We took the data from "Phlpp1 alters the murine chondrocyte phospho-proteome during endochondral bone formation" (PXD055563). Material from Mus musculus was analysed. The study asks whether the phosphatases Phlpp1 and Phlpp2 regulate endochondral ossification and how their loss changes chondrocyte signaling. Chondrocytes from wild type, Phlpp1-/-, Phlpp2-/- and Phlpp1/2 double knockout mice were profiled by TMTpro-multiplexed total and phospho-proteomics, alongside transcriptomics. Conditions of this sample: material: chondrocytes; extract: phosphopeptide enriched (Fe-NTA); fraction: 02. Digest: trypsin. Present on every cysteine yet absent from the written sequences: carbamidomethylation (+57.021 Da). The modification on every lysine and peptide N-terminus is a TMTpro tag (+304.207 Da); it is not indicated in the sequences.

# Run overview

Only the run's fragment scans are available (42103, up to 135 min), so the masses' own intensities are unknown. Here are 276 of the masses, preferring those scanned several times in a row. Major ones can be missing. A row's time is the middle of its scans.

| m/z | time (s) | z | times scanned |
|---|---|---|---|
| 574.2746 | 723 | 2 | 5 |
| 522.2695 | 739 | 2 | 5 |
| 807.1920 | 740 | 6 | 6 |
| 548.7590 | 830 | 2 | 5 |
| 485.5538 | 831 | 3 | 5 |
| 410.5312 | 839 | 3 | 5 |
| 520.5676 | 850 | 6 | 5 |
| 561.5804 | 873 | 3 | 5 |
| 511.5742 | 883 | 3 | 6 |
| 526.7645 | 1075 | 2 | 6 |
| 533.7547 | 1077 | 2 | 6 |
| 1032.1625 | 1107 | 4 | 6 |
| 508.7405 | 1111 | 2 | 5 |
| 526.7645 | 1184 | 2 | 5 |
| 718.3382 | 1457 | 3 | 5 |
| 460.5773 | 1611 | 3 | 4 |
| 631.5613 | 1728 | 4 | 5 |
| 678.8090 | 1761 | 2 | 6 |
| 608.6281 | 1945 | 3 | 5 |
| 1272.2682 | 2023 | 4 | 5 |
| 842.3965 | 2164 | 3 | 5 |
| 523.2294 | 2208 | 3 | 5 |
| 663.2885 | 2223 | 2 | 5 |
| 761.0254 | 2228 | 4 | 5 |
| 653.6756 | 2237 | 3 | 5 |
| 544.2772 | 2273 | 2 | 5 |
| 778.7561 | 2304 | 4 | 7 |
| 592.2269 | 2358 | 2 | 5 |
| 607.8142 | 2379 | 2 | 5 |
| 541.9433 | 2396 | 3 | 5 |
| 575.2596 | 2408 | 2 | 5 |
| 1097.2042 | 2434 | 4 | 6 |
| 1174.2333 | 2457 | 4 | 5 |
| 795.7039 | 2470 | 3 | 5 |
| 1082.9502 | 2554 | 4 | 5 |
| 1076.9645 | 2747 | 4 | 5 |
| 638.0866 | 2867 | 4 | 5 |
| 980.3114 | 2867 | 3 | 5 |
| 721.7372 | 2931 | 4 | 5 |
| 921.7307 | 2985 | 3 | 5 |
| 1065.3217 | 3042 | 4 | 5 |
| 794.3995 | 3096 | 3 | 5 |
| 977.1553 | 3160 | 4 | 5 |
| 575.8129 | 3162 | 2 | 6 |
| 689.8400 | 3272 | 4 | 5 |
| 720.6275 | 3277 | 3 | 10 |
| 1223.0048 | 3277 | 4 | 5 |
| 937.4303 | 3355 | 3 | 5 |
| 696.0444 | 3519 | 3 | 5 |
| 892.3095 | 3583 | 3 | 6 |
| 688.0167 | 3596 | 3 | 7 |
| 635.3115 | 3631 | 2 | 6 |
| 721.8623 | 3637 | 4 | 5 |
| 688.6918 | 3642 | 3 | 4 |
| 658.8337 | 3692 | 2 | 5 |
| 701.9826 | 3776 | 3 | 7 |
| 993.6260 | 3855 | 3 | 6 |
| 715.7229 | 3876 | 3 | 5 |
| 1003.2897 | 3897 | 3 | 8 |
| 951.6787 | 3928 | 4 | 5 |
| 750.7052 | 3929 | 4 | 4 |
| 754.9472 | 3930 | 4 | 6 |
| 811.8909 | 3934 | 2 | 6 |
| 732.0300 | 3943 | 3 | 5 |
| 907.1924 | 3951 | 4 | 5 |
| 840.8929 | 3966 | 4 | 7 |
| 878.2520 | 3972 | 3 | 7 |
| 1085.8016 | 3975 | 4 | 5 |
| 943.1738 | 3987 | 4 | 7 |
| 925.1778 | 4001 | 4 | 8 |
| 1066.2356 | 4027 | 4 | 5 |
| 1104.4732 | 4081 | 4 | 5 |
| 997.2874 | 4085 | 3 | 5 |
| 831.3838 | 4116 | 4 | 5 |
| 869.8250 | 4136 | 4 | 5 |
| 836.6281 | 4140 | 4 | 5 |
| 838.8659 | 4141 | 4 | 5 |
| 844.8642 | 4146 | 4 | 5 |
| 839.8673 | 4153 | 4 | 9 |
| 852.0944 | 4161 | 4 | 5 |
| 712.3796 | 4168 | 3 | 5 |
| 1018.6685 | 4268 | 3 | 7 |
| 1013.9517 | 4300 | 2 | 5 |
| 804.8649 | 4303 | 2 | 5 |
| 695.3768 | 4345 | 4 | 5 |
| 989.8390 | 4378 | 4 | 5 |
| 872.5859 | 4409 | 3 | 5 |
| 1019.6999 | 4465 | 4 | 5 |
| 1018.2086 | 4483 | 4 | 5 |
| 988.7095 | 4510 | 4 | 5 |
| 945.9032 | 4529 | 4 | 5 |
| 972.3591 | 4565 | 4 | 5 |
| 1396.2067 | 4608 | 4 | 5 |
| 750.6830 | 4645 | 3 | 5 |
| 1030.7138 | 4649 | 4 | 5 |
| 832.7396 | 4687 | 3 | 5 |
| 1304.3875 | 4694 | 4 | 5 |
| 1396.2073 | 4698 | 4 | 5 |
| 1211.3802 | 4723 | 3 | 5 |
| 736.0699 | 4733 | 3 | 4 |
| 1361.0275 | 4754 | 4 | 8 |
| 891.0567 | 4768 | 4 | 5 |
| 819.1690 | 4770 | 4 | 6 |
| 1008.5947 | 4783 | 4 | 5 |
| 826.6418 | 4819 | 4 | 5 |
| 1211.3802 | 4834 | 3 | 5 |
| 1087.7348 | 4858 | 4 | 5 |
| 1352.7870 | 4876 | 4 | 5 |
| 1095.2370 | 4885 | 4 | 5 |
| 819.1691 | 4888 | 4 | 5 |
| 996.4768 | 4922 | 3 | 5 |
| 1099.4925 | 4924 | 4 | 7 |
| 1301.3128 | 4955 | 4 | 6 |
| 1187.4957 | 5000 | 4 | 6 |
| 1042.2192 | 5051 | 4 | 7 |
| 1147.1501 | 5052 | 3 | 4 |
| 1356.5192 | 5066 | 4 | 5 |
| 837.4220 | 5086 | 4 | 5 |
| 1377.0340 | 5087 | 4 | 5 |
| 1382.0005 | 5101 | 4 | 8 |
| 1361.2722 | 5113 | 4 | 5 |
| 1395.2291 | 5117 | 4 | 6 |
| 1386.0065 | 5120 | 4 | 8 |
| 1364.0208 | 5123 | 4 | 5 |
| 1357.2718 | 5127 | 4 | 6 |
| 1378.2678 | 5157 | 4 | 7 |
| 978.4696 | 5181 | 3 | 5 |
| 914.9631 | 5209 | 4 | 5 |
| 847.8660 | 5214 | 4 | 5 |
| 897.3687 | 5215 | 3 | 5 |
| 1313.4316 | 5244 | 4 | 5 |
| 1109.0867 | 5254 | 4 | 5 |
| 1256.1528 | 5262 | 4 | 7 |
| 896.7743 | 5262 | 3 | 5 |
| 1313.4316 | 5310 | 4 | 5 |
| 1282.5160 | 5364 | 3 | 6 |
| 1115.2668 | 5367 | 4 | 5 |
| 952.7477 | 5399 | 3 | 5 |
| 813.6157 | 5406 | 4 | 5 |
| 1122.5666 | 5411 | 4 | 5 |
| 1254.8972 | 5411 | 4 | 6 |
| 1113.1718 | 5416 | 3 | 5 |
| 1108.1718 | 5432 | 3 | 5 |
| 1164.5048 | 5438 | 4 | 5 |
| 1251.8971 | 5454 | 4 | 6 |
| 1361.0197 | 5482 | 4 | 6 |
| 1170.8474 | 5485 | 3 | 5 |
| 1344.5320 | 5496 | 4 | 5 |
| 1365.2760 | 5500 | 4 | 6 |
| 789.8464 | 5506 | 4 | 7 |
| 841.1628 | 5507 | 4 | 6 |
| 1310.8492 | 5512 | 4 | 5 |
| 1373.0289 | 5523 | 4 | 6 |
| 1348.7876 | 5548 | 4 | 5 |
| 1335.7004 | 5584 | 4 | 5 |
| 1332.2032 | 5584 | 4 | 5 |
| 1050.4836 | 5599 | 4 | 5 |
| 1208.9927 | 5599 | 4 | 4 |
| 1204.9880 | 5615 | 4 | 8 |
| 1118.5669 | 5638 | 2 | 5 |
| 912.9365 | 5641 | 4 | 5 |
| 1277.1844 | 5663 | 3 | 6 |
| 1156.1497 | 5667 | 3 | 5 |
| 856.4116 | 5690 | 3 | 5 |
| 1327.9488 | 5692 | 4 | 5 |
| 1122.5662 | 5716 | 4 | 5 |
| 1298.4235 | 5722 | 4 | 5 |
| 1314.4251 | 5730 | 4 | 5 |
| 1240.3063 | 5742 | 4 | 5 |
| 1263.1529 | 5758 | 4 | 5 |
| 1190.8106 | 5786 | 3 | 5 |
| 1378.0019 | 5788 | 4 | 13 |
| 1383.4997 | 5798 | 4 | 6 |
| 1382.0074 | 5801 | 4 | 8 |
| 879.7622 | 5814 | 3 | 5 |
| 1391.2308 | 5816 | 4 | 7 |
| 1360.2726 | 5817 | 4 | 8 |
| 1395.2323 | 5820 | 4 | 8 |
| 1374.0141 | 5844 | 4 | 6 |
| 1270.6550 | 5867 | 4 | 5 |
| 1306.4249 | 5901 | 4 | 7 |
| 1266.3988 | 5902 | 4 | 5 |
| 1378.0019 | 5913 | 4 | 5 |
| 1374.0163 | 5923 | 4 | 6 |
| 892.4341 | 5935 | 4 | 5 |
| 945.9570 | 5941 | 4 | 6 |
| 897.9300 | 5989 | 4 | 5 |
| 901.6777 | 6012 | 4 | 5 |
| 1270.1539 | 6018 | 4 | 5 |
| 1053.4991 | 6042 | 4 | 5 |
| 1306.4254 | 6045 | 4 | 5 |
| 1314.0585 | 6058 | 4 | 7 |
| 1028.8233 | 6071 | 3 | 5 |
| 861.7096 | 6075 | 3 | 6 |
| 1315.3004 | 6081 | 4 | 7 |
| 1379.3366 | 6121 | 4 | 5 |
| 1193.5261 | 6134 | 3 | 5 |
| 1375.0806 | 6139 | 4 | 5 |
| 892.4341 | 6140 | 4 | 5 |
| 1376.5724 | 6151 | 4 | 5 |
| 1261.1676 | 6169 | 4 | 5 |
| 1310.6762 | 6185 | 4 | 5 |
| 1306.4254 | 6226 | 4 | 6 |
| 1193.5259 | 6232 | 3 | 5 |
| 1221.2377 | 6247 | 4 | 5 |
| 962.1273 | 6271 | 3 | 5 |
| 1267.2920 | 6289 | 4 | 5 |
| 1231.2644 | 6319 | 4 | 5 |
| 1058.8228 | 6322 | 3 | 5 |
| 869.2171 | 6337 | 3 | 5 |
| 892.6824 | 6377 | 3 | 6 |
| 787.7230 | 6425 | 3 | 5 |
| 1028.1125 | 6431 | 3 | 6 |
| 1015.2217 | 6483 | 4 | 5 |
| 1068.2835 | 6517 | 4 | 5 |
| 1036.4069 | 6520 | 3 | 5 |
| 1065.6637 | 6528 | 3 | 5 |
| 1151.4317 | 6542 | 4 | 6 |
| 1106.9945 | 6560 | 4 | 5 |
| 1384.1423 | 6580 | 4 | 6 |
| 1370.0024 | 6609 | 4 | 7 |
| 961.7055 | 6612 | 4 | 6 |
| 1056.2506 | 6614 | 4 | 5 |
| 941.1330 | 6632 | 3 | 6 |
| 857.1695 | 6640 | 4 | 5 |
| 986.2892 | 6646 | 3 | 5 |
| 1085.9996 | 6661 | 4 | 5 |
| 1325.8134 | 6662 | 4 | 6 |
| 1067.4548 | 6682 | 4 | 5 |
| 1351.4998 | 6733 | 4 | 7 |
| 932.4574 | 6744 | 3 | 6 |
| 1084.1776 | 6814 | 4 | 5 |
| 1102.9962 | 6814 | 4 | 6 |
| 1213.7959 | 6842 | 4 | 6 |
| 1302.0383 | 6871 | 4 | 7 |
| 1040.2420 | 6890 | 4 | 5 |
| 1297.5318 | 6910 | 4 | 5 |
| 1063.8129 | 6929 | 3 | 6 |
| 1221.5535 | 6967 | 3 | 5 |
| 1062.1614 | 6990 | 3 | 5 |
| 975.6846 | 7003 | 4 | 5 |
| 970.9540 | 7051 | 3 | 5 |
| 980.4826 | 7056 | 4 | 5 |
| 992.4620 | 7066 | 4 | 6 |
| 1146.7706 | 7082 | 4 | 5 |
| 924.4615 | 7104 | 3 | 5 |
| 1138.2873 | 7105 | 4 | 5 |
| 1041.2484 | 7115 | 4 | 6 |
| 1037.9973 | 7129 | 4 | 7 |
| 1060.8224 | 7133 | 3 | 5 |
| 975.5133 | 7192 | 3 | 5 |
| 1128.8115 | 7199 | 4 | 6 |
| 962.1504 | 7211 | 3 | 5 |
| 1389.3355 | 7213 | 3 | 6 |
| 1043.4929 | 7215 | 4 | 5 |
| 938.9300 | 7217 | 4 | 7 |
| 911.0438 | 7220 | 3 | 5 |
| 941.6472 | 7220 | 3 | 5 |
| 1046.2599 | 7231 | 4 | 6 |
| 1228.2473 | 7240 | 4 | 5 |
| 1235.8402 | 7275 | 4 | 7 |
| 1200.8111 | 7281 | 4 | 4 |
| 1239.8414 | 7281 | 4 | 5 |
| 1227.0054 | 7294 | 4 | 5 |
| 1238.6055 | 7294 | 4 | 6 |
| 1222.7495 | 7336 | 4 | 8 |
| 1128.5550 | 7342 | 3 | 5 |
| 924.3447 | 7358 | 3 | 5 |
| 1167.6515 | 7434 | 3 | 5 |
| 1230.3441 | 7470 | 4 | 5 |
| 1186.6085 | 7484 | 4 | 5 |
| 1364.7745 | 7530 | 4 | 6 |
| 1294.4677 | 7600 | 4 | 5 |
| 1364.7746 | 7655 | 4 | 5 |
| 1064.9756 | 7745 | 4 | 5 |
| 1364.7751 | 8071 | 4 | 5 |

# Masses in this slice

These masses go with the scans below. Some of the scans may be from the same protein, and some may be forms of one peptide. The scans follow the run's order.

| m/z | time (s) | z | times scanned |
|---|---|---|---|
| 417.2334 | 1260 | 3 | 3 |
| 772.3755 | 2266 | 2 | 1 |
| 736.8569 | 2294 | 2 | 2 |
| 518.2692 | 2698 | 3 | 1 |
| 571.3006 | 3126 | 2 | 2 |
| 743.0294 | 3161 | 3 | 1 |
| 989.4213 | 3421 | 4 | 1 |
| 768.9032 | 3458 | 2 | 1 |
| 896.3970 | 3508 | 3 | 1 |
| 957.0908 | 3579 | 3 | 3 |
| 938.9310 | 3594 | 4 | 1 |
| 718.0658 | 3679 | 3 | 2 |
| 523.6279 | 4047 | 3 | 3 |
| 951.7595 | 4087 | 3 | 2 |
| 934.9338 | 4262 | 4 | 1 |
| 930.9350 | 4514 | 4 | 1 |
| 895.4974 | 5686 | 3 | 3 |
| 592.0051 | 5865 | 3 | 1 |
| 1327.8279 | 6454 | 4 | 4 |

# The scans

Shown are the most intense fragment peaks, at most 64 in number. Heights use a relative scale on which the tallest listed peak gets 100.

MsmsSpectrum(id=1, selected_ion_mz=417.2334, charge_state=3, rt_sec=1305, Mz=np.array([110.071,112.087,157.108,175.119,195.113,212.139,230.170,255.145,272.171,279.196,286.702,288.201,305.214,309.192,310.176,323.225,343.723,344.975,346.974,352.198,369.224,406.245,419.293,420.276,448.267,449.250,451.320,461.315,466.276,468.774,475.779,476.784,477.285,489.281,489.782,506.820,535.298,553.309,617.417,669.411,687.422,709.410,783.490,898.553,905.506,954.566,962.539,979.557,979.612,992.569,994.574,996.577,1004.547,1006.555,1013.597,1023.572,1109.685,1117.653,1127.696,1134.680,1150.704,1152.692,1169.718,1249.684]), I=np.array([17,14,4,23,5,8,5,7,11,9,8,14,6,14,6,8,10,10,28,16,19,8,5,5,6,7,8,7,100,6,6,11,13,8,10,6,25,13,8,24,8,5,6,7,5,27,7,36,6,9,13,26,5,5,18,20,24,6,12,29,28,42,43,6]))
Candidate peptides:
  RRS[Phospho]PPPR, probability 99%
Protein: Serine/arginine-rich splicing factor 3 (Srsf3, P84104)
Fragment assignments: immonium R-NH3 at 112.087, y1-H2O+ at 157.108, y1+ at 175.119, y2-NH3+ at 255.145, y2+ at 272.171, whole tag at 305.214, b3-H3PO4++ at 343.723, y3-NH3+ at 352.198, y3+ at 369.224, y4-H2O+ at 448.267, y4-NH3+ at 449.250, b1+ at 461.315, y4+ at 466.276, y5-H3PO4+ at 535.298, b2+ at 617.417, b4-H3PO4+ at 783.490, precursor+ at 1249.684

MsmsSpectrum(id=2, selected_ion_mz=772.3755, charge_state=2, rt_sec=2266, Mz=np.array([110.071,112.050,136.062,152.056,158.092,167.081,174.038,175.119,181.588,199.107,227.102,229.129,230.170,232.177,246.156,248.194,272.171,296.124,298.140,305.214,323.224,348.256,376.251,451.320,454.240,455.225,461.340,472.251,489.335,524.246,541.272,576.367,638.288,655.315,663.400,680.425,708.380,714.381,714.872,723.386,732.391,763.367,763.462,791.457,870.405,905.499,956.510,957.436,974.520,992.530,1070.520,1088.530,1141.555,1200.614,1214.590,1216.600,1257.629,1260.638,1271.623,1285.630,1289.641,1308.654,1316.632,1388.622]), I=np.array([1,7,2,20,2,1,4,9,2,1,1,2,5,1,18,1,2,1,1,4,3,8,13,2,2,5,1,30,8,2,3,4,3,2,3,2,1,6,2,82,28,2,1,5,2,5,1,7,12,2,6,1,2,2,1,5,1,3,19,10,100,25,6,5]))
Candidate peptides:
  AISSQNS[Phospho]PEAR, probability 99%
Protein: Transcription elongation factor A protein 1 (Tcea1, P10711)
Fragment assignments: y1-NH3+ at 158.092, y1+ at 175.119, int PE-CO at 199.107, int PE at 227.102, y2-NH3+ at 229.129, y2+ at 246.156, int PEA at 298.140, whole tag at 305.214, a1+ at 348.256, b1+ at 376.251, y4-H2O+ at 454.240, y4-NH3+ at 455.225, a2+ at 461.340, y4+ at 472.251, b2+ at 489.335, y5-H3PO4+ at 541.272, b3+ at 576.367, y6-H3PO4+ at 655.315, b4+ at 663.400, precursor-H3PO4++ at 723.386, precursor-H2O++ at 763.367, a5+ at 763.462, b5+ at 791.457, y8-H3PO4+ at 870.405, b6+ at 905.499, y9-H3PO4+ at 957.436, b7-H3PO4+ at 974.520, y10-H3PO4+ at 1070.520, b9-H3PO4+ at 1200.614

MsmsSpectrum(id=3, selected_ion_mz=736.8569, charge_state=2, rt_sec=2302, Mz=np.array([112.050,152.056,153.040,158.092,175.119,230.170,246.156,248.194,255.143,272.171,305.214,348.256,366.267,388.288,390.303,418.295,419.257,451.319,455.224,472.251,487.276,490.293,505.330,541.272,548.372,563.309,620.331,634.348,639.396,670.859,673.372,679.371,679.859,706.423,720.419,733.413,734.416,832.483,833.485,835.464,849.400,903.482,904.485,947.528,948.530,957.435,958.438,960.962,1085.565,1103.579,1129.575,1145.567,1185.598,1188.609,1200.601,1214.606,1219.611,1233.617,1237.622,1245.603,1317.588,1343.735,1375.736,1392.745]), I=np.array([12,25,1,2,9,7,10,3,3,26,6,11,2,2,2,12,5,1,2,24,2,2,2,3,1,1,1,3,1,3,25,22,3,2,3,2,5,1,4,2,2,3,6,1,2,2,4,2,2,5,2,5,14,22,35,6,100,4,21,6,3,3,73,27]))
Against scan 2, the neutral mass is about 71.04 Da lighter. Shared peaks include scan 2's y1+, y2+ and y4+. Shifted by that mass: scan 2's b2+ to 418.295 (b1+ here), b3+ to 505.330 (b2+ here), b5+ to 720.419 (b4+ here).
Candidate peptides:
  ISSQNS[Phospho]PEAR, probability 99%
Protein: Transcription elongation factor A protein 1 (Tcea1, P10711)
Fragment assignments: y1-NH3+ at 158.092, y1+ at 175.119, y2+ at 246.156, whole tag at 305.214, a1+ at 390.303, b1+ at 418.295, y4-NH3+ at 455.224, y4+ at 472.251, b2+ at 505.330, y5-H3PO4+ at 541.272, b4+ at 720.419, b6-H3PO4+ at 903.482, y9-H3PO4+ at 957.435, b8-H3PO4+ at 1129.575

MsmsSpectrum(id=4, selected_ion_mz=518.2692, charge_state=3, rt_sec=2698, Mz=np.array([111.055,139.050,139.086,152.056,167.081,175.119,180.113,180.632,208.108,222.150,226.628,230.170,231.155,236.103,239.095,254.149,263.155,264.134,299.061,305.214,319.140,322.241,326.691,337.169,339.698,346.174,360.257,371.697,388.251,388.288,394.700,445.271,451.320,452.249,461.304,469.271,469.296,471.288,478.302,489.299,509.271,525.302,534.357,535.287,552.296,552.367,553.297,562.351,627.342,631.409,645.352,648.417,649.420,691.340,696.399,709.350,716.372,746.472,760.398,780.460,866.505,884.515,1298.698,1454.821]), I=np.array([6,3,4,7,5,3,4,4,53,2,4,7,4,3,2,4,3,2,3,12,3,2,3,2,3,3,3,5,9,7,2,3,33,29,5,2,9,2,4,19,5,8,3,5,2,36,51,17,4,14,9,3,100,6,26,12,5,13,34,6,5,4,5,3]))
Candidate peptides:
  M[Oxidation]TSS[Phospho]PPTK, probability 85%
  M[Oxidation]TS[Phospho]SPPTK, probability 10%
Protein: G-rich sequence factor 1 (Grsf1, Q8C5Q4)
Fragment assignments, taking the likeliest candidate: whole tag at 305.214, y1+ at 451.320, b1+ at 452.249, b2-CH4SO+ at 489.299, a2+ at 525.302, y2-H2O+ at 534.357, b2-H2O+ at 535.287, y2+ at 552.367, b2+ at 553.297, y3-H2O+ at 631.409, y3+ at 649.420, b4-H3PO4+ at 709.350, y4+ at 746.472

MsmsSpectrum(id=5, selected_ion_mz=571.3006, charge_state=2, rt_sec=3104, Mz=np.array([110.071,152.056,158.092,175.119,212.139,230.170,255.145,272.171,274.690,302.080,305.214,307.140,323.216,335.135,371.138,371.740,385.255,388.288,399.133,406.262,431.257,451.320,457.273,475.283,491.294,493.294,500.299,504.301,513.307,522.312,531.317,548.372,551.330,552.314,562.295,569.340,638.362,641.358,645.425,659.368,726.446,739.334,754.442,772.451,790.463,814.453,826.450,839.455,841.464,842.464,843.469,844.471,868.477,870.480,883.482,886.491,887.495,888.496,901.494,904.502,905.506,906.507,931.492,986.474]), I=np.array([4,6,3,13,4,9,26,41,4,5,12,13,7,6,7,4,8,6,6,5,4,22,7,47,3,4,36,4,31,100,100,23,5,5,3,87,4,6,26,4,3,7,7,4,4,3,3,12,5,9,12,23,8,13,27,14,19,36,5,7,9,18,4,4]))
Candidate peptides:
  TS[Phospho]PSLPR, probability 99%
Protein: Integral membrane protein GPR137B (Q8C7F6)
Fragment assignments: y1-NH3+ at 158.092, y1+ at 175.119, y2-NH3+ at 255.145, y2+ at 272.171, whole tag at 305.214, y3+ at 385.255, b1+ at 406.262, b2-H3PO4+ at 475.283, precursor-H3PO4++ at 522.312, y5-H2O+ at 551.330, y5-NH3+ at 552.314, precursor-H2O++ at 562.295, y5+ at 569.340, y6-H3PO4+ at 638.362, b4-H3PO4+ at 659.368, b4-H2O+ at 739.334, b5-H3PO4+ at 772.451

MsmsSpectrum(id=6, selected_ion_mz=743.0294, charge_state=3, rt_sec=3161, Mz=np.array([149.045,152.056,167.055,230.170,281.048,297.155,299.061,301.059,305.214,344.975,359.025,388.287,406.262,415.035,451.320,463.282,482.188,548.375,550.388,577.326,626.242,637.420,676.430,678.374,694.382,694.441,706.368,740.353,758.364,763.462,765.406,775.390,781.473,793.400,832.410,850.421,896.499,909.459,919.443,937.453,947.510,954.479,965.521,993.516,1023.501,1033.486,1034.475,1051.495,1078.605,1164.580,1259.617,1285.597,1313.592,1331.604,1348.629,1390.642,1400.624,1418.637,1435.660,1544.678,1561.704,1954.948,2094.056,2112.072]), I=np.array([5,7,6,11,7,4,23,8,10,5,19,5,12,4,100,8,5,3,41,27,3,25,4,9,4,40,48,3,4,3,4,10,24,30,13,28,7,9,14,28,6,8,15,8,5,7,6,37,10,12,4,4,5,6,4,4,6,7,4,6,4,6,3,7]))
Candidate peptides:
  TGNESGSNLS[Phospho]DSGSVK, probability 99%
Protein: CAP-Gly domain-containing linker protein 2 (Clip2, Q9Z0H8)
Fragment assignments: whole tag at 305.214, b1+ at 406.262, y1+ at 451.320, b2+ at 463.282, y2+ at 550.388, b3+ at 577.326, y3+ at 637.420, y4-H2O+ at 676.430, a4+ at 678.374, y4+ at 694.441, b4+ at 706.368, y5-H2O+ at 763.462, a5+ at 765.406, b5-H2O+ at 775.390, y5+ at 781.473, b5+ at 793.400, b6-H2O+ at 832.410, b6+ at 850.421, y6+ at 896.499, a7+ at 909.459, b7-H2O+ at 919.443, b7+ at 937.453, y7-H3PO4+ at 965.521, a8+ at 1023.501, b8-H2O+ at 1033.486, b8-NH3+ at 1034.475, b8+ at 1051.495, y8-H3PO4+ at 1078.605, b9+ at 1164.580, b11-H3PO4+ at 1348.629, b12-H3PO4+ at 1435.660

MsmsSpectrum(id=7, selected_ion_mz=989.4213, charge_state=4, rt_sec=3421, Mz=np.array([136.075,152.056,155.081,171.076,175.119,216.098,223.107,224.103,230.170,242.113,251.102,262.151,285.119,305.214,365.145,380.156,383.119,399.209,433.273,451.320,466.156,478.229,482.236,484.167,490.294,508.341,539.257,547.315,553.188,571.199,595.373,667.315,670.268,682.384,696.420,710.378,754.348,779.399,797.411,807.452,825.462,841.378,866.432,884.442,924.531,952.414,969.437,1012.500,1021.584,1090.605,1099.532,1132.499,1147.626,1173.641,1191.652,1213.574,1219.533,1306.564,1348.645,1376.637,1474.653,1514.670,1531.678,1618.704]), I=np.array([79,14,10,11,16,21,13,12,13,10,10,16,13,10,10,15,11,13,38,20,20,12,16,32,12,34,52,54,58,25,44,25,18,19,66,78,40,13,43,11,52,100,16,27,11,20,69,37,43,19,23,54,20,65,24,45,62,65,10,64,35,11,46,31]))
Candidate peptides:
  QGGYSSQSNYSS[Phospho]PGSSQSYSGPASSYQSSQGGYSR, probability 60%
  QGGYSSQSNYS[Phospho]SPGSSQSYSGPASSYQSSQGGYSR, probability 10%
  QGGYSSQSNYSSPGSSQS[Phospho]YSGPASSYQSSQGGYSR, probability 10%
  QGGYSSQSNYSSPGS[Phospho]SQSYSGPASSYQSSQGGYSR, probability 10%
Protein: Interleukin enhancer-binding factor 3 (Ilf3, Q9Z1X4)
Fragment assignments, taking the likeliest candidate: immonium Y at 136.075, int PG at 155.081, y1+ at 175.119, int SQ at 216.098, int YS-CO at 223.107, int PGS-H2O at 224.103, int PGS at 242.113, int YS at 251.102, y2+ at 262.151, whole tag at 305.214, int SNY at 365.145, b1+ at 433.273, y4+ at 482.236, b2+ at 490.294, y5+ at 539.257, b3+ at 547.315, y6+ at 667.315, a4+ at 682.384, b4+ at 710.378, y7+ at 754.348, b5-H2O+ at 779.399, b5+ at 797.411, y8+ at 841.378, b6-H2O+ at 866.432, b6+ at 884.442, y9-NH3+ at 952.414, y9+ at 969.437, b7+ at 1012.500, b8+ at 1099.532, y10+ at 1132.499, b9+ at 1213.574, y11+ at 1219.533, y12+ at 1306.564, a10+ at 1348.645, b10+ at 1376.637, y14+ at 1474.653, y15+ at 1531.678, y16+ at 1618.704

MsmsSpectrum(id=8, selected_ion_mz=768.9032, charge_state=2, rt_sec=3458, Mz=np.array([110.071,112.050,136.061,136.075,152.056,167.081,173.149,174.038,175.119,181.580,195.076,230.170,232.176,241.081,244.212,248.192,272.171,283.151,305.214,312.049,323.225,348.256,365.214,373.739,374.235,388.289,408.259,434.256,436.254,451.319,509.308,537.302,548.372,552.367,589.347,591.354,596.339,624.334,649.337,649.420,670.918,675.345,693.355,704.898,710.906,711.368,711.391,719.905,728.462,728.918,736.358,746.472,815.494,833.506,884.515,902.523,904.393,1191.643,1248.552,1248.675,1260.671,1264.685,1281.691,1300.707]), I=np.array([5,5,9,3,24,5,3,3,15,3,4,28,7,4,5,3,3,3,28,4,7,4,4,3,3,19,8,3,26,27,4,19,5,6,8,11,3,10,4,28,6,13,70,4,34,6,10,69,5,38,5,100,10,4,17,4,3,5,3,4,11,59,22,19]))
Compared with scan 4, this peptide measures about 15.99 Da lighter. Recurring here: that scan's y1+, y2+, y3+ and y4+. Shifted by that mass: that scan's b1+ to 436.254, b2+ to 537.302.
Candidate peptides:
  MTSS[Phospho]PPTK, probability 95%
Protein: G-rich sequence factor 1 (Grsf1, Q8C5Q4)
Fragment assignments: whole tag at 305.214, y4++ at 373.739, a1+ at 408.259, b1+ at 436.254, y1+ at 451.319, a2+ at 509.308, b2+ at 537.302, y2+ at 552.367, a3+ at 596.339, b3+ at 624.334, y3+ at 649.420, b4-H3PO4+ at 693.355, y4-H2O+ at 728.462, y4+ at 746.472, y5-H3PO4+ at 815.494, y6-H3PO4+ at 902.523

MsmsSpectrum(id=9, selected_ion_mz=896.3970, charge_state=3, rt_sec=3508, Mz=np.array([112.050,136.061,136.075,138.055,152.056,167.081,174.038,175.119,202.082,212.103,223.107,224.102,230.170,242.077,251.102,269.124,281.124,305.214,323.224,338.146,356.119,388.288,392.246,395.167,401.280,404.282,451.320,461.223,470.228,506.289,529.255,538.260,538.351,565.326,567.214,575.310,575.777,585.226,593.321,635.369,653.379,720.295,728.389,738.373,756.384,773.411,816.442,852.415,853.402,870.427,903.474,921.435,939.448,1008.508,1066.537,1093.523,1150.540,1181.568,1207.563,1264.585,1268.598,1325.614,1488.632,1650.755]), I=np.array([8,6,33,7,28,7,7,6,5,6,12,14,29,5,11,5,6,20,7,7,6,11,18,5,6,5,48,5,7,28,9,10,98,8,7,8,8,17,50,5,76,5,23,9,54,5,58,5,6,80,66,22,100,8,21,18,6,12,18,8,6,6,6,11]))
Candidate peptides:
  SNSYNS[Phospho]PGGGGGSDYSYDSK, probability 99%
Protein: Interleukin enhancer-binding factor 3 (Ilf3, Q9Z1X4)
Fragment assignments: immonium Y at 136.075, int NS at 202.082, int PGG at 212.103, int SY-CO at 223.107, int SY at 251.102, int PGGG at 269.124, whole tag at 305.214, b1+ at 392.246, y1+ at 451.320, b2+ at 506.289, y2+ at 538.351, a3+ at 565.326, b3-H2O+ at 575.310, b3+ at 593.321, y3-H2O+ at 635.369, y3+ at 653.379, a4+ at 728.389, b4-H2O+ at 738.373, b4+ at 756.384, y4+ at 816.442, b5-H2O+ at 852.415, b5-NH3+ at 853.402, b5+ at 870.427, y5+ at 903.474, b6-H3PO4+ at 939.448, y6+ at 1066.537, b8-H3PO4+ at 1093.523, b9-H3PO4+ at 1150.540, y7+ at 1181.568, b10-H3PO4+ at 1207.563, b11-H3PO4+ at 1264.585, y8+ at 1268.598, y9+ at 1325.614, y14+ at 1650.755

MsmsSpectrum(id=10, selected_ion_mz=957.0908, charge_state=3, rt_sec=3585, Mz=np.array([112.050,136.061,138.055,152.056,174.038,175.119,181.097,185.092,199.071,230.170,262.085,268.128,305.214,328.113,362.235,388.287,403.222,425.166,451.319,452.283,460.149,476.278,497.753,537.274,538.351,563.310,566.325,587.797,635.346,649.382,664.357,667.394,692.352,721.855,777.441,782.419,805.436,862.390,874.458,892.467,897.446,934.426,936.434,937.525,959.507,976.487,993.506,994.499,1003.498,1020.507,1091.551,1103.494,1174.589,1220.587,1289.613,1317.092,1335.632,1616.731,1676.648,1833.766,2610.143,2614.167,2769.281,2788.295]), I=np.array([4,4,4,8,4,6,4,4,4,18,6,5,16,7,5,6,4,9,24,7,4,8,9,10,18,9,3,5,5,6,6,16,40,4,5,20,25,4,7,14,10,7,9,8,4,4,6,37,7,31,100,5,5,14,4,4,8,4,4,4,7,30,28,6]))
Candidate peptides:
  GNSELSEAENM[Oxidation]DT[Phospho]PPDDESK, probability 99%
Protein: Interleukin enhancer-binding factor 3 (Ilf3, Q9Z1X4)
Fragment assignments: int NM[Oxidation] at 262.085, whole tag at 305.214, int PDD at 328.113, b1+ at 362.235, int PPDD at 425.166, y1+ at 451.319, b2+ at 476.278, y6++ at 497.753, y7-H2O++ at 537.274, y2+ at 538.351, b3+ at 563.310, y8-H3PO4++ at 587.797, y3-H2O+ at 649.382, a4+ at 664.357, y3+ at 667.394, b4+ at 692.352, a5+ at 777.441, y4+ at 782.419, b5+ at 805.436, b6-H2O+ at 874.458, b6+ at 892.467, y5+ at 897.446, y6-H2O+ at 976.487, y6+ at 994.499, b7-H2O+ at 1003.498, y7+ at 1091.551, y8-H3PO4+ at 1174.589, y9-H3PO4+ at 1289.613, b10+ at 1335.632

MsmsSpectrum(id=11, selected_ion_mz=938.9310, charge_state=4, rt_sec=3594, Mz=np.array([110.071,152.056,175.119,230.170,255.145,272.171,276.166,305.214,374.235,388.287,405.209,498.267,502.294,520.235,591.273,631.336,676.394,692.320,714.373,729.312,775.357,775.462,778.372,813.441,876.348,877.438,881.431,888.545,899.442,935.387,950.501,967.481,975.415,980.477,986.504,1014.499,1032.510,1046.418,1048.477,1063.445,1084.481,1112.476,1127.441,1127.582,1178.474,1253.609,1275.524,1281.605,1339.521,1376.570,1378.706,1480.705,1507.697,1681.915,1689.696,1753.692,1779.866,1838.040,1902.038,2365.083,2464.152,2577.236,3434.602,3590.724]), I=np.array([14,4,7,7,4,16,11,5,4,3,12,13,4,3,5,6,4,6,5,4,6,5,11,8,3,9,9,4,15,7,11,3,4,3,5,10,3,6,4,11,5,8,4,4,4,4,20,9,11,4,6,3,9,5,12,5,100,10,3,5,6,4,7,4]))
Candidate peptides:
  S[Phospho]QEM[Oxidation]VHLVNKEPSETPDQCM[Oxidation]TADETR, probability 99%
Protein: CD44 antigen (Cd44, P15379)
Fragment assignments: immonium H at 110.071, y1+ at 175.119, y2+ at 276.166, whole tag at 305.214, y3+ at 405.209, b2-H3PO4+ at 502.294, y4+ at 520.235, y5+ at 591.273, b3-H3PO4+ at 631.336, int NKE at 676.394, y6+ at 692.320, b3+ at 729.312, y7-CH4SO+ at 775.357, int VNKE at 775.462, b4-H3PO4+ at 778.372, b4+ at 876.348, b5-H3PO4+ at 877.438, y8-CH4SO+ at 935.387, b5+ at 975.415, b6-H3PO4+ at 1014.499, b6-CH4SO+ at 1048.477, y9-CH4SO+ at 1063.445, a6+ at 1084.481, b6+ at 1112.476, y9+ at 1127.441, b7-H3PO4+ at 1127.582, y10-CH4SO+ at 1178.474, y11-CH4SO+ at 1275.524, y11+ at 1339.521, y12-CH4SO+ at 1376.570, y15-CH4SO+ at 1689.696, y15+ at 1753.692, b11-H3PO4+ at 1902.038, y18-CH4SO+ at 2365.083, y19-CH4SO+ at 2464.152, y20-CH4SO+ at 2577.236

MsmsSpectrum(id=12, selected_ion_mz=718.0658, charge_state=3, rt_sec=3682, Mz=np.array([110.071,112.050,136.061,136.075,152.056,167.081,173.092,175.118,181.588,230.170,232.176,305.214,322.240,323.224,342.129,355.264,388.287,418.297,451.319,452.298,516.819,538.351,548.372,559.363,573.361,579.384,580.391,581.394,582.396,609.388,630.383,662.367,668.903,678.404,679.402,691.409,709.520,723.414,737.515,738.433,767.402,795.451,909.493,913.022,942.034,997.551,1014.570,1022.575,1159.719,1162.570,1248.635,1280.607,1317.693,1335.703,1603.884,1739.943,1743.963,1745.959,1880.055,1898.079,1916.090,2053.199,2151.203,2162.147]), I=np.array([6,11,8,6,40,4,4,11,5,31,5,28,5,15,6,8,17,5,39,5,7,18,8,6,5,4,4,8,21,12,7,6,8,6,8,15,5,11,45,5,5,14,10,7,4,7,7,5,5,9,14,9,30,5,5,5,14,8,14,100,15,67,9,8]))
Candidate peptides:
  KPS[Phospho]ELNGEASK, probability 99%
Protein: CD44 antigen (Cd44, P15379)
Fragment assignments: whole tag at 305.214, y1+ at 451.319, b3-H3PO4++ at 452.298, b4-H3PO4++ at 516.819, y2+ at 538.351, b5-H3PO4++ at 573.361, y3+ at 609.388, b6-H3PO4++ at 630.383, a1+ at 709.520, b8-H3PO4++ at 723.414, b1+ at 737.515, y4+ at 738.433, y5+ at 795.451, y6+ at 909.493, y7+ at 1022.575, y10-H3PO4+ at 1317.693, b10-H3PO4+ at 1603.884

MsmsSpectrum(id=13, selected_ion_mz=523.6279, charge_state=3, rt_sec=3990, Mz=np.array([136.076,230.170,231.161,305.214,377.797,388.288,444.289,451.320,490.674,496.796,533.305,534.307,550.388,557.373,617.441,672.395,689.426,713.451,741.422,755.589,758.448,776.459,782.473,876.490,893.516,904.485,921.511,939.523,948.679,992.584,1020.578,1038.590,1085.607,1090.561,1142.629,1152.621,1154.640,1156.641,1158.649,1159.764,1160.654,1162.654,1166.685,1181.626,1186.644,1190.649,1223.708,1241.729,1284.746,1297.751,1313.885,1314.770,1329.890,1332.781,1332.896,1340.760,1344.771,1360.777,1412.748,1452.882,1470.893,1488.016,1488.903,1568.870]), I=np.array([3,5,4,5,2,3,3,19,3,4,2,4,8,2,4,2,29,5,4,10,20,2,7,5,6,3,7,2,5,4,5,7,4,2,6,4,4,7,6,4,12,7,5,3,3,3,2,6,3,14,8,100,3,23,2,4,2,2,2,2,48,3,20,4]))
Candidate peptides:
  RIDS[Phospho]YVK, probability 99%
Protein: Inactive rhomboid protein 1 (Rhbdf1, Q6PIX5)
Fragment assignments: immonium Y at 136.076, b1++ at 231.161, whole tag at 305.214, y1+ at 451.320, y2+ at 550.388, b2-NH3+ at 557.373, b3-NH3+ at 672.395, b3+ at 689.426, y3+ at 713.451, b4-H3PO4+ at 758.448, y4-H3PO4+ at 782.473, b5-H3PO4+ at 921.511, b6-H3PO4+ at 1020.578, precursor+ at 1568.870

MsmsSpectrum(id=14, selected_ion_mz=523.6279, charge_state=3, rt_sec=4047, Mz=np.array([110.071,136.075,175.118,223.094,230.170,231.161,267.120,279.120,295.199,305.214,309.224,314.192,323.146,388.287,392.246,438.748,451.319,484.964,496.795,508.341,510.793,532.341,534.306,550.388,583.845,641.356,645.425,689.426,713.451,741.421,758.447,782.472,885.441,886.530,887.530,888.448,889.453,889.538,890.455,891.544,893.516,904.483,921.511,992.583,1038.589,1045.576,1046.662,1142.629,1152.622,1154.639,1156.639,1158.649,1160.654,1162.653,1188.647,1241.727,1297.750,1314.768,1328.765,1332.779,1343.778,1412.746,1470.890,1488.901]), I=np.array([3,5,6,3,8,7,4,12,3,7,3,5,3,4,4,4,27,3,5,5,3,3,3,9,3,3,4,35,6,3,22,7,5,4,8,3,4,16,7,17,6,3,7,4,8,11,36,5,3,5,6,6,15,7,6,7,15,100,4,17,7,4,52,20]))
The same precursor as scan 13. The peaks in common include that scan's b1++, b3+, y1+, y2+ and y3+.
Candidate peptides:
  RIDS[Phospho]YVK, probability 95%
Protein: Inactive rhomboid protein 1 (Rhbdf1, Q6PIX5)
Fragment assignments: immonium Y at 136.075, b1++ at 231.161, whole tag at 305.214, y1+ at 451.319, b6-H3PO4++ at 510.793, y2+ at 550.388, b3+ at 689.426, y3+ at 713.451, b4-H3PO4+ at 758.447, y4-H3PO4+ at 782.472, b5-H3PO4+ at 921.511

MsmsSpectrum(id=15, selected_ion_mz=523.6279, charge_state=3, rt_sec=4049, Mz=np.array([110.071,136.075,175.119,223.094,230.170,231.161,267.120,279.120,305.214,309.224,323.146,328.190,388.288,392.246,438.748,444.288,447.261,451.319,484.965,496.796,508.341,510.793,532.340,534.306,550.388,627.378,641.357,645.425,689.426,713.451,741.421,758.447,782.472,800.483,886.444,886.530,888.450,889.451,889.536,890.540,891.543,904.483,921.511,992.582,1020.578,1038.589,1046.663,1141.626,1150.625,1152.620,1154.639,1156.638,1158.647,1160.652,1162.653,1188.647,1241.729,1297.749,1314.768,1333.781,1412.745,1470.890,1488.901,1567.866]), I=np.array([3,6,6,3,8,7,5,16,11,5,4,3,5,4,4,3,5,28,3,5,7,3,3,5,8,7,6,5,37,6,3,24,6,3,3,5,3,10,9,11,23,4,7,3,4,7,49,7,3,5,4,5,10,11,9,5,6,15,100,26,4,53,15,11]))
Same precursor as scan 13. Recurring here: scan 13's b1++, b3+, y1+, y2+ and y3+.
Candidate peptides:
  RIDS[Phospho]YVK, probability 99%
Protein: Inactive rhomboid protein 1 (Rhbdf1, Q6PIX5)
Fragment assignments: immonium Y at 136.075, b1++ at 231.161, whole tag at 305.214, y1+ at 451.319, b6-H3PO4++ at 510.793, y2+ at 550.388, b3+ at 689.426, y3+ at 713.451, b4-H3PO4+ at 758.447, y4-H3PO4+ at 782.472, b5-H3PO4+ at 921.511, b6-H3PO4+ at 1020.578

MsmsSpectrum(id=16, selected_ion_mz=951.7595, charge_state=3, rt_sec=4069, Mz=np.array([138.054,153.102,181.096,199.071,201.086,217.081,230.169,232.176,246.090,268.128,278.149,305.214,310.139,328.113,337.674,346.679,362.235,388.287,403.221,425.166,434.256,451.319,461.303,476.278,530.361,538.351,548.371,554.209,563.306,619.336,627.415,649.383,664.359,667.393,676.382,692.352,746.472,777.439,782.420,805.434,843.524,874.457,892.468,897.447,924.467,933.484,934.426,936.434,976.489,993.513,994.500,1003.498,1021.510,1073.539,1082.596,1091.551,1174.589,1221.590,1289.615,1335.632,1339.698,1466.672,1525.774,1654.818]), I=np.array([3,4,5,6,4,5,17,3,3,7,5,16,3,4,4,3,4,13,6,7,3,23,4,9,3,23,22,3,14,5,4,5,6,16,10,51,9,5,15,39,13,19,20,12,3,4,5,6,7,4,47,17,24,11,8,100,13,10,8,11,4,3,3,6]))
Compared with scan 10, the neutral mass is about 15.99 Da lighter. Shared peaks include that scan's b10+, y1+, y2+, y3+, y4+, y5+, y6+ and y7+.
Candidate peptides:
  GNSELSEAENMDT[Phospho]PPDDESK, probability 99%
Protein: Interleukin enhancer-binding factor 3 (Ilf3, Q9Z1X4)
Fragment assignments: int SE-H2O at 199.071, int EA at 201.086, int SE at 217.081, int NM at 246.090, whole tag at 305.214, int PPD at 310.139, int PDD at 328.113, b1+ at 362.235, int PPDD at 425.166, y1+ at 451.319, b2+ at 476.278, y2+ at 538.351, int PPDDE at 554.209, b3+ at 563.306, y3-H2O+ at 649.383, a4+ at 664.359, y3+ at 667.393, b4+ at 692.352, a5+ at 777.439, y4+ at 782.420, b5+ at 805.434, b6-H2O+ at 874.457, b6+ at 892.468, y5+ at 897.447, y6-H2O+ at 976.489, a7+ at 993.513, y6+ at 994.500, b7-H2O+ at 1003.498, b7+ at 1021.510, y7-H2O+ at 1073.539, y7+ at 1091.551, y8-H3PO4+ at 1174.589, b9+ at 1221.590, y9-H3PO4+ at 1289.615, b10+ at 1335.632, b11+ at 1466.672

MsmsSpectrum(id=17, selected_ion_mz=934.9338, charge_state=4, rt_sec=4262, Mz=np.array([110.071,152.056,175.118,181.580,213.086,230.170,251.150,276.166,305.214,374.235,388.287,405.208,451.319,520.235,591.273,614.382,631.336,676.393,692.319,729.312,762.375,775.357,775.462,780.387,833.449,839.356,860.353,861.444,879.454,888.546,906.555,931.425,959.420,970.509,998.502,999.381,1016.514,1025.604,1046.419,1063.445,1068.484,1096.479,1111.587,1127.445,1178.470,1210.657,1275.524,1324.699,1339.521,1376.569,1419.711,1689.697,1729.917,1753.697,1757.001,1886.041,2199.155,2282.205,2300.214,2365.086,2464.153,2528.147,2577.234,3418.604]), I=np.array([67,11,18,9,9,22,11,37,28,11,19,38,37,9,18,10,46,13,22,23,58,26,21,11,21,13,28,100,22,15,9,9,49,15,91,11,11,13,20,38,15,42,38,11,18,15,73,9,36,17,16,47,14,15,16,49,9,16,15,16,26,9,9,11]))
Against scan 11, this peptide measures about 15.99 Da lighter. Recurring here: that scan's y2+, y3+, y4+, y5+, y6+, y9+, y11+ and y15+. Shifted by that mass: that scan's b4+ to 860.353, b5+ to 959.420, b6+ to 1096.479.
Candidate peptides:
  S[Phospho]QEMVHLVNKEPSETPDQCM[Oxidation]TADETR, probability 99%
Protein: CD44 antigen (Cd44, P15379)
Fragment assignments: immonium H at 110.071, y1+ at 175.118, int PD at 213.086, int HL at 251.150, y2+ at 276.166, whole tag at 305.214, y3+ at 405.208, y4+ at 520.235, y5+ at 591.273, b3-H3PO4+ at 631.336, int NKE at 676.393, y6+ at 692.319, b3+ at 729.312, b4-H3PO4+ at 762.375, y7-CH4SO+ at 775.357, int VNKE at 775.462, y7+ at 839.356, b4+ at 860.353, b5-H3PO4+ at 861.444, a5+ at 931.425, b5+ at 959.420, b6-H3PO4+ at 998.502, y8+ at 999.381, y9-CH4SO+ at 1063.445, a6+ at 1068.484, b6+ at 1096.479, b7-H3PO4+ at 1111.587, y9+ at 1127.445, y10-CH4SO+ at 1178.470, b8-H3PO4+ at 1210.657, y11-CH4SO+ at 1275.524, b9-H3PO4+ at 1324.699, y11+ at 1339.521, y12-CH4SO+ at 1376.569, y15-CH4SO+ at 1689.697, y15+ at 1753.697, b10-H3PO4+ at 1757.001, b11-H3PO4+ at 1886.041, b14-H3PO4+ at 2199.155, b15-H3PO4+ at 2300.214, y18-CH4SO+ at 2365.086, y19-CH4SO+ at 2464.153, y19+ at 2528.147, y20-CH4SO+ at 2577.234

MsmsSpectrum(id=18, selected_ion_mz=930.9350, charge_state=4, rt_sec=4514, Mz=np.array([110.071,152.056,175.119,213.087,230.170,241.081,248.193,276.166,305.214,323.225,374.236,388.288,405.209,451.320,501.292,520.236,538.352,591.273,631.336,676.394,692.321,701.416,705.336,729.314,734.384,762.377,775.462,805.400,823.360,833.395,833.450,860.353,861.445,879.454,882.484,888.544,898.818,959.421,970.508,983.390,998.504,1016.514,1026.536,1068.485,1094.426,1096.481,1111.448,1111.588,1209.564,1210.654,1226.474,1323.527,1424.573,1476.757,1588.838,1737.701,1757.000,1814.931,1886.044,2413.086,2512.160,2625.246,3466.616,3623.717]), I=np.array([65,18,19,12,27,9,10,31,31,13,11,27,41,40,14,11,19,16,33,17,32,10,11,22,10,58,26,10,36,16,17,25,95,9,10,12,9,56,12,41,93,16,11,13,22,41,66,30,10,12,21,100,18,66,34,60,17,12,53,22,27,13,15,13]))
Compared with scan 17, the neutral mass is about 16.00 Da lighter. The peaks in common include scan 17's b5+, b6+, y1+, y2+, y3+, y4+, y5+ and y6+. Moved by the same mass: that scan's y7+ to 823.360, y8+ to 983.390, y9+ to 1111.448, y11+ to 1323.527, y15+ to 1737.701.
Candidate peptides:
  S[Phospho]QEMVHLVNKEPSETPDQCMTADETR, probability 99%
Protein: CD44 antigen (Cd44, P15379)
Fragment assignments: immonium H at 110.071, y1+ at 175.119, int PD at 213.087, y2+ at 276.166, whole tag at 305.214, y3+ at 405.209, y4+ at 520.236, y5+ at 591.273, b3-H3PO4+ at 631.336, int NKE at 676.394, y6+ at 692.321, b3+ at 729.314, b4-H3PO4+ at 762.377, int VNKE at 775.462, y7+ at 823.360, b4+ at 860.353, b5-H3PO4+ at 861.445, b5+ at 959.421, y8+ at 983.390, b6-H3PO4+ at 998.504, a6+ at 1068.485, y9-NH3+ at 1094.426, b6+ at 1096.481, y9+ at 1111.448, b7-H3PO4+ at 1111.588, b7+ at 1209.564, b8-H3PO4+ at 1210.654, y10+ at 1226.474, y11+ at 1323.527, y12+ at 1424.573, y15+ at 1737.701, b10-H3PO4+ at 1757.000, b11-H3PO4+ at 1886.044, y18+ at 2413.086, y19+ at 2512.160, y20+ at 2625.246

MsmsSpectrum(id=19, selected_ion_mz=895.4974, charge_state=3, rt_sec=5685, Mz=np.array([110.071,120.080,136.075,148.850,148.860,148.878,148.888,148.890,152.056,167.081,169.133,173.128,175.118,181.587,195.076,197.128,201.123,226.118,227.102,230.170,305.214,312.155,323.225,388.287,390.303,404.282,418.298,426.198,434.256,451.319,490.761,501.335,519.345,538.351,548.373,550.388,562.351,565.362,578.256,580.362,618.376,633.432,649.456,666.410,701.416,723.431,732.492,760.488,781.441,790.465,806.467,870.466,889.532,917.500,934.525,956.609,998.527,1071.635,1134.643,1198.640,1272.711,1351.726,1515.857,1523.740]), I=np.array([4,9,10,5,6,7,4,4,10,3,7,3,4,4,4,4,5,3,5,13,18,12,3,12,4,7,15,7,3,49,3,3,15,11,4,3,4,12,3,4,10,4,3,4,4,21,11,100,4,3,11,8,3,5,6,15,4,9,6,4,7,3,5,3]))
Candidate peptides:
  LTLQPVDNSTISLQM[Oxidation]GTNK, probability 99%
Protein: Calponin-3 (Cnn3, Q9DAW9)
Fragment assignments: int PV-CO at 169.133, int IS-CO at 173.128, int PV at 197.128, int IS at 201.123, int QP at 226.118, whole tag at 305.214, int PVD at 312.155, a1+ at 390.303, b1+ at 418.298, int PVDN at 426.198, y1+ at 451.319, y6-H2O++ at 490.761, b2-H2O+ at 501.335, b2+ at 519.345, y2+ at 565.362, y3+ at 666.410, y4+ at 723.431, a4+ at 732.492, b4+ at 760.488, y5-CH4SO+ at 806.467, y5+ at 870.466, y6-CH4SO+ at 934.525, b6+ at 956.609, y6+ at 998.527, b7+ at 1071.635, y8-CH4SO+ at 1134.643, y8+ at 1198.640, b9+ at 1272.711

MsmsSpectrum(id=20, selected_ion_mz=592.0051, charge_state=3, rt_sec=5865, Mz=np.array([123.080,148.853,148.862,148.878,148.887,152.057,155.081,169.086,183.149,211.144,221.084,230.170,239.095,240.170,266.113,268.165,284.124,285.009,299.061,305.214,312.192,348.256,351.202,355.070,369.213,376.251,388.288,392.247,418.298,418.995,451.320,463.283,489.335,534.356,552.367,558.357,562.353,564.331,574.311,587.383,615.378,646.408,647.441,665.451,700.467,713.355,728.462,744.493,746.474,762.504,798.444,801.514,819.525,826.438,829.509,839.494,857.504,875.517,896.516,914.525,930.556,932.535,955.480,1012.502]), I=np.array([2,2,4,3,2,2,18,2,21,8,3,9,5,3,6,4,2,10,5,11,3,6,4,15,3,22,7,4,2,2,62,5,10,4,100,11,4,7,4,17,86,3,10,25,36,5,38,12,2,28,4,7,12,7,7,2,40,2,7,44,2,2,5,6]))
Candidate peptides:
  AIS[Phospho]GLEGPLTK, probability 99%
Protein: RNA-binding protein 27 (Rbm27, Q5SFM8)
Fragment assignments: int GP at 155.081, int PL-CO at 183.149, int PL at 211.144, int EGP-H2O at 266.113, int GPL at 268.165, int EGP at 284.124, whole tag at 305.214, int PLT at 312.192, a1+ at 348.256, int GPLT at 369.213, b1+ at 376.251, y1+ at 451.320, b2+ at 489.335, y2-H2O+ at 534.356, y2+ at 552.367, b3-H3PO4+ at 558.357, b4-H3PO4+ at 615.378, y3-H2O+ at 647.441, y3+ at 665.451, b4+ at 713.355, b5-H3PO4+ at 728.462, y4-H2O+ at 744.493, y4+ at 762.504, a5+ at 798.444, y5-H2O+ at 801.514, y5+ at 819.525, b5+ at 826.438, b6-H3PO4+ at 857.504, b7-H3PO4+ at 914.525, y6-H2O+ at 930.556, b6+ at 955.480, b7+ at 1012.502

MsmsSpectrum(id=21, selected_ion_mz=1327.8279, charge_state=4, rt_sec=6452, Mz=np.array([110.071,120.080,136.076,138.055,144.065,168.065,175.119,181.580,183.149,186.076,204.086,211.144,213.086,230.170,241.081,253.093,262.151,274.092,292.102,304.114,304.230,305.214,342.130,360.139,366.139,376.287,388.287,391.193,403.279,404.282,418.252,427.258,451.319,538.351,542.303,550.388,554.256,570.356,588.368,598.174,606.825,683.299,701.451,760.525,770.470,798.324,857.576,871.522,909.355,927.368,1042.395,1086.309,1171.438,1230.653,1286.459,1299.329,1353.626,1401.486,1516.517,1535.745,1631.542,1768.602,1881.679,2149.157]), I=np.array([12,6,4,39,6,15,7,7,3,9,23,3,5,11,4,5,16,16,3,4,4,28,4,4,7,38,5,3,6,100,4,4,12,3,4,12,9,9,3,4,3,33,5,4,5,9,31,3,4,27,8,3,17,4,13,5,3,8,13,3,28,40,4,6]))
Candidate peptides:
  VPSIS[Phospho]TETEEEEVKEEETETSDLFLHDDDDEDEDEYESR, probability 65%
  VPSIST[Phospho]ETEEEEVKEEETETSDLFLHDDDDEDEDEYESR, probability 10%
  VPSISTET[Phospho]EEEEVKEEETETSDLFLHDDDDEDEDEYESR, probability 10%
  VPSISTETEEEEVKEEETETS[Phospho]DLFLHDDDDEDEDEYESR, probability 5%
Protein: RNA-binding protein 27 (Rbm27, Q5SFM8)
Fragment assignments, taking the likeliest candidate: immonium H at 110.071, immonium F at 120.080, immonium Y at 136.076, y1+ at 175.119, int HD at 253.093, y2+ at 262.151, int TSD at 304.114, whole tag at 305.214, int ETE-H2O at 342.130, int ETE at 360.139, a1+ at 376.287, y3+ at 391.193, b1+ at 404.282, y4+ at 554.256, b3-H2O+ at 570.356, b3+ at 588.368, y5+ at 683.299, b4+ at 701.451, b5-H3PO4+ at 770.470, y6+ at 798.324, b6-H3PO4+ at 871.522, y7-H2O+ at 909.355, y7+ at 927.368, y8+ at 1042.395, y9+ at 1171.438, b9-H3PO4+ at 1230.653, y10+ at 1286.459, y11+ at 1401.486, y12+ at 1516.517, y13+ at 1631.542, y14+ at 1768.602, y15+ at 1881.679, b14-H3PO4+ at 2149.157

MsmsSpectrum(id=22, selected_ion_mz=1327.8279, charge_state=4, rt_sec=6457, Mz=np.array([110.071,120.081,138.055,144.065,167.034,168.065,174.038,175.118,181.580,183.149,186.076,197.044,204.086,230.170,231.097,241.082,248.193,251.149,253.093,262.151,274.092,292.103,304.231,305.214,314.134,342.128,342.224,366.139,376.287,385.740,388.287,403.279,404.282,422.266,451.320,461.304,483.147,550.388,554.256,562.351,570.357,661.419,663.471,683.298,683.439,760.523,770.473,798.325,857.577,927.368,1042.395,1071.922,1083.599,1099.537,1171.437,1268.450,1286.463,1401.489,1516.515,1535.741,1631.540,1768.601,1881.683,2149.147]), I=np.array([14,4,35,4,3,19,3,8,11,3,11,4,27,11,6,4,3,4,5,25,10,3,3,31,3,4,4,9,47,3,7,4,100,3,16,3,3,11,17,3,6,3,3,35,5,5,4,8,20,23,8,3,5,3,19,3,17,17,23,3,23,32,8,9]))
Candidate peptides:
  VPS[Phospho]ISTETEEEEVKEEETETSDLFLHDDDDEDEDEYESR, probability 98%
Protein: RNA-binding protein 27 (Rbm27, Q5SFM8)
Fragment assignments: immonium H at 110.071, immonium F at 120.081, y1+ at 175.118, int TE at 231.097, int LH at 251.149, int HD at 253.093, y2+ at 262.151, whole tag at 305.214, a1+ at 376.287, b1+ at 404.282, int HDDD at 483.147, y4+ at 554.256, int KE at 562.351, b3-H3PO4+ at 570.357, int EVK at 661.419, y5+ at 683.298, b4-H3PO4+ at 683.439, b5-H3PO4+ at 770.473, y6+ at 798.325, y7+ at 927.368, y8+ at 1042.395, y9+ at 1171.437, y10-H2O+ at 1268.450, y10+ at 1286.463, y11+ at 1401.489, y12+ at 1516.515, y13+ at 1631.540, y14+ at 1768.601, y15+ at 1881.683, b14-H3PO4+ at 2149.147

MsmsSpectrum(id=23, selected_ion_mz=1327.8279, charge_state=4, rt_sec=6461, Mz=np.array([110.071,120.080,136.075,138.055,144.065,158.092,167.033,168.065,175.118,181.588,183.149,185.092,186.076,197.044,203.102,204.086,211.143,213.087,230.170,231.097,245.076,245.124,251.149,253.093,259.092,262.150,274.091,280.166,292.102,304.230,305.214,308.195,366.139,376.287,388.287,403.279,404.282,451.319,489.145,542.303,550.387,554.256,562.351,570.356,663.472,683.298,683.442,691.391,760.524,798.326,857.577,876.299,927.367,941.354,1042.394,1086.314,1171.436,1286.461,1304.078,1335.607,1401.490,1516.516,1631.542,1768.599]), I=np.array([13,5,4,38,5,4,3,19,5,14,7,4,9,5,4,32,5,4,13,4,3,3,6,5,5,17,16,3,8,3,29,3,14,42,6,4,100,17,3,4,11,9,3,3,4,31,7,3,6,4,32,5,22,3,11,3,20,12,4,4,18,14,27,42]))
The same precursor as scan 22 and at about the same time. Shared peaks include scan 22's y7+, y8+, y9+, y10+, y11+, y12+, y13+ and y14+.
Candidate peptides:
  VPS[Phospho]ISTETEEEEVKEEETETSDLFLHDDDDEDEDEYESR, probability 60%
  VPSIS[Phospho]TETEEEEVKEEETETSDLFLHDDDDEDEDEYESR, probability 10%
  VPSISTETEEEEVKEEETETS[Phospho]DLFLHDDDDEDEDEYESR, probability 5%
  anything else, probability 25%
Protein: RNA-binding protein 27 (Rbm27, Q5SFM8), if the peptide is right
Fragment assignments, taking the likeliest candidate: immonium H at 110.071, immonium F at 120.080, immonium Y at 136.075, y1-NH3+ at 158.092, y1+ at 175.118, int TE-CO at 203.102, int TE-H2O at 213.087, int TE at 231.097, int DE at 245.076, y2-NH3+ at 245.124, int LH at 251.149, int HD at 253.093, int EE at 259.092, y2+ at 262.150, whole tag at 305.214, a1+ at 376.287, b1+ at 404.282, int DEDE at 489.145, y4+ at 554.256, int KE at 562.351, b3-H3PO4+ at 570.356, y5+ at 683.298, b4-H3PO4+ at 683.442, int KEE at 691.391, y6+ at 798.326, y14-NH3++ at 876.299, y7+ at 927.367, y15++ at 941.354, y8+ at 1042.394, y9+ at 1171.436, y10+ at 1286.461, y11+ at 1401.490, y12+ at 1516.516, y13+ at 1631.542, y14+ at 1768.599

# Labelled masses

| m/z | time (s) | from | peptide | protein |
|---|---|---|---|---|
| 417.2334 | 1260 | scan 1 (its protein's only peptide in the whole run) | RRS[Phospho]PPPR | Srsf3 (rests on one peptide) |
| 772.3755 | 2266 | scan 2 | AISSQNS[Phospho]PEAR | Tcea1 |
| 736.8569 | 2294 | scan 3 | ISSQNS[Phospho]PEAR | Tcea1 |
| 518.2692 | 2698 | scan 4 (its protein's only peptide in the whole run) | M[Oxidation]TSS[Phospho]PPTK (site uncertain) | Grsf1 (rests on one peptide) |
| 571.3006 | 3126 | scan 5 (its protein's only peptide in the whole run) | TS[Phospho]PSLPR | Integral membrane protein GPR137B (Q8C7F6) (rests on one peptide) |
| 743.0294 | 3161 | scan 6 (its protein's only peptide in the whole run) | TGNESGSNLS[Phospho]DSGSVK | Clip2 (rests on one peptide) |
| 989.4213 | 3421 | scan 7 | QGGYSSQSNYSS[Phospho]PGSSQSYSGPASSYQSSQGGYSR (site uncertain) | Ilf3 |
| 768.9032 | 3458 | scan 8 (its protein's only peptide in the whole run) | MTSS[Phospho]PPTK | Grsf1 (rests on one peptide) |
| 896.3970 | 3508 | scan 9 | SNSYNS[Phospho]PGGGGGSDYSYDSK | Ilf3 |
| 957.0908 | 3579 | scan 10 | GNSELSEAENM[Oxidation]DT[Phospho]PPDDESK | Ilf3 |
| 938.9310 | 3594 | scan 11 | S[Phospho]QEM[Oxidation]VHLVNKEPSETPDQCM[Oxidation]TADETR | Cd44 |
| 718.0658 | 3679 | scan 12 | KPS[Phospho]ELNGEASK | Cd44 |
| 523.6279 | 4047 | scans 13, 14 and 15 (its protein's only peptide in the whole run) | RIDS[Phospho]YVK | Rhbdf1 (rests on one peptide) |
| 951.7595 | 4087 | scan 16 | GNSELSEAENMDT[Phospho]PPDDESK | Ilf3 |
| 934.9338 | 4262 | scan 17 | S[Phospho]QEMVHLVNKEPSETPDQCM[Oxidation]TADETR | Cd44 |
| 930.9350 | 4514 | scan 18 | S[Phospho]QEMVHLVNKEPSETPDQCMTADETR | Cd44 |
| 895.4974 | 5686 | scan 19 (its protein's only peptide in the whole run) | LTLQPVDNSTISLQM[Oxidation]GTNK | Cnn3 (rests on one peptide) |
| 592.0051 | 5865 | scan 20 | AIS[Phospho]GLEGPLTK | Rbm27 |
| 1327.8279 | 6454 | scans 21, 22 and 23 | VPS[Phospho]ISTETEEEEVKEEETETSDLFLHDDDDEDEDEYESR | Rbm27 |

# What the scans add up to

- Scans 2 and 3: 2 peptides of Transcription elongation factor A protein 1 (Tcea1, P10711). These scans cover residues 94-104 of its 301 residues.
- Scans 7, 9, 10 and 16: 3 peptides of Interleukin enhancer-binding factor 3 (Ilf3, Q9Z1X4). These scans cover residues 55-74, 789-808 and 853-887 of its 898 residues.
- Scans 11, 12, 17 and 18: 2 peptides of CD44 antigen (Cd44, P15379). These scans cover residues 731-767 of its 778 residues.
- Scans 20, 21 and 22: 2 peptides of RNA-binding protein 27 (Rbm27, Q5SFM8). These scans cover residues 564-574 and 1018-1056 of its 1060 residues. Scan 23 may belong here too.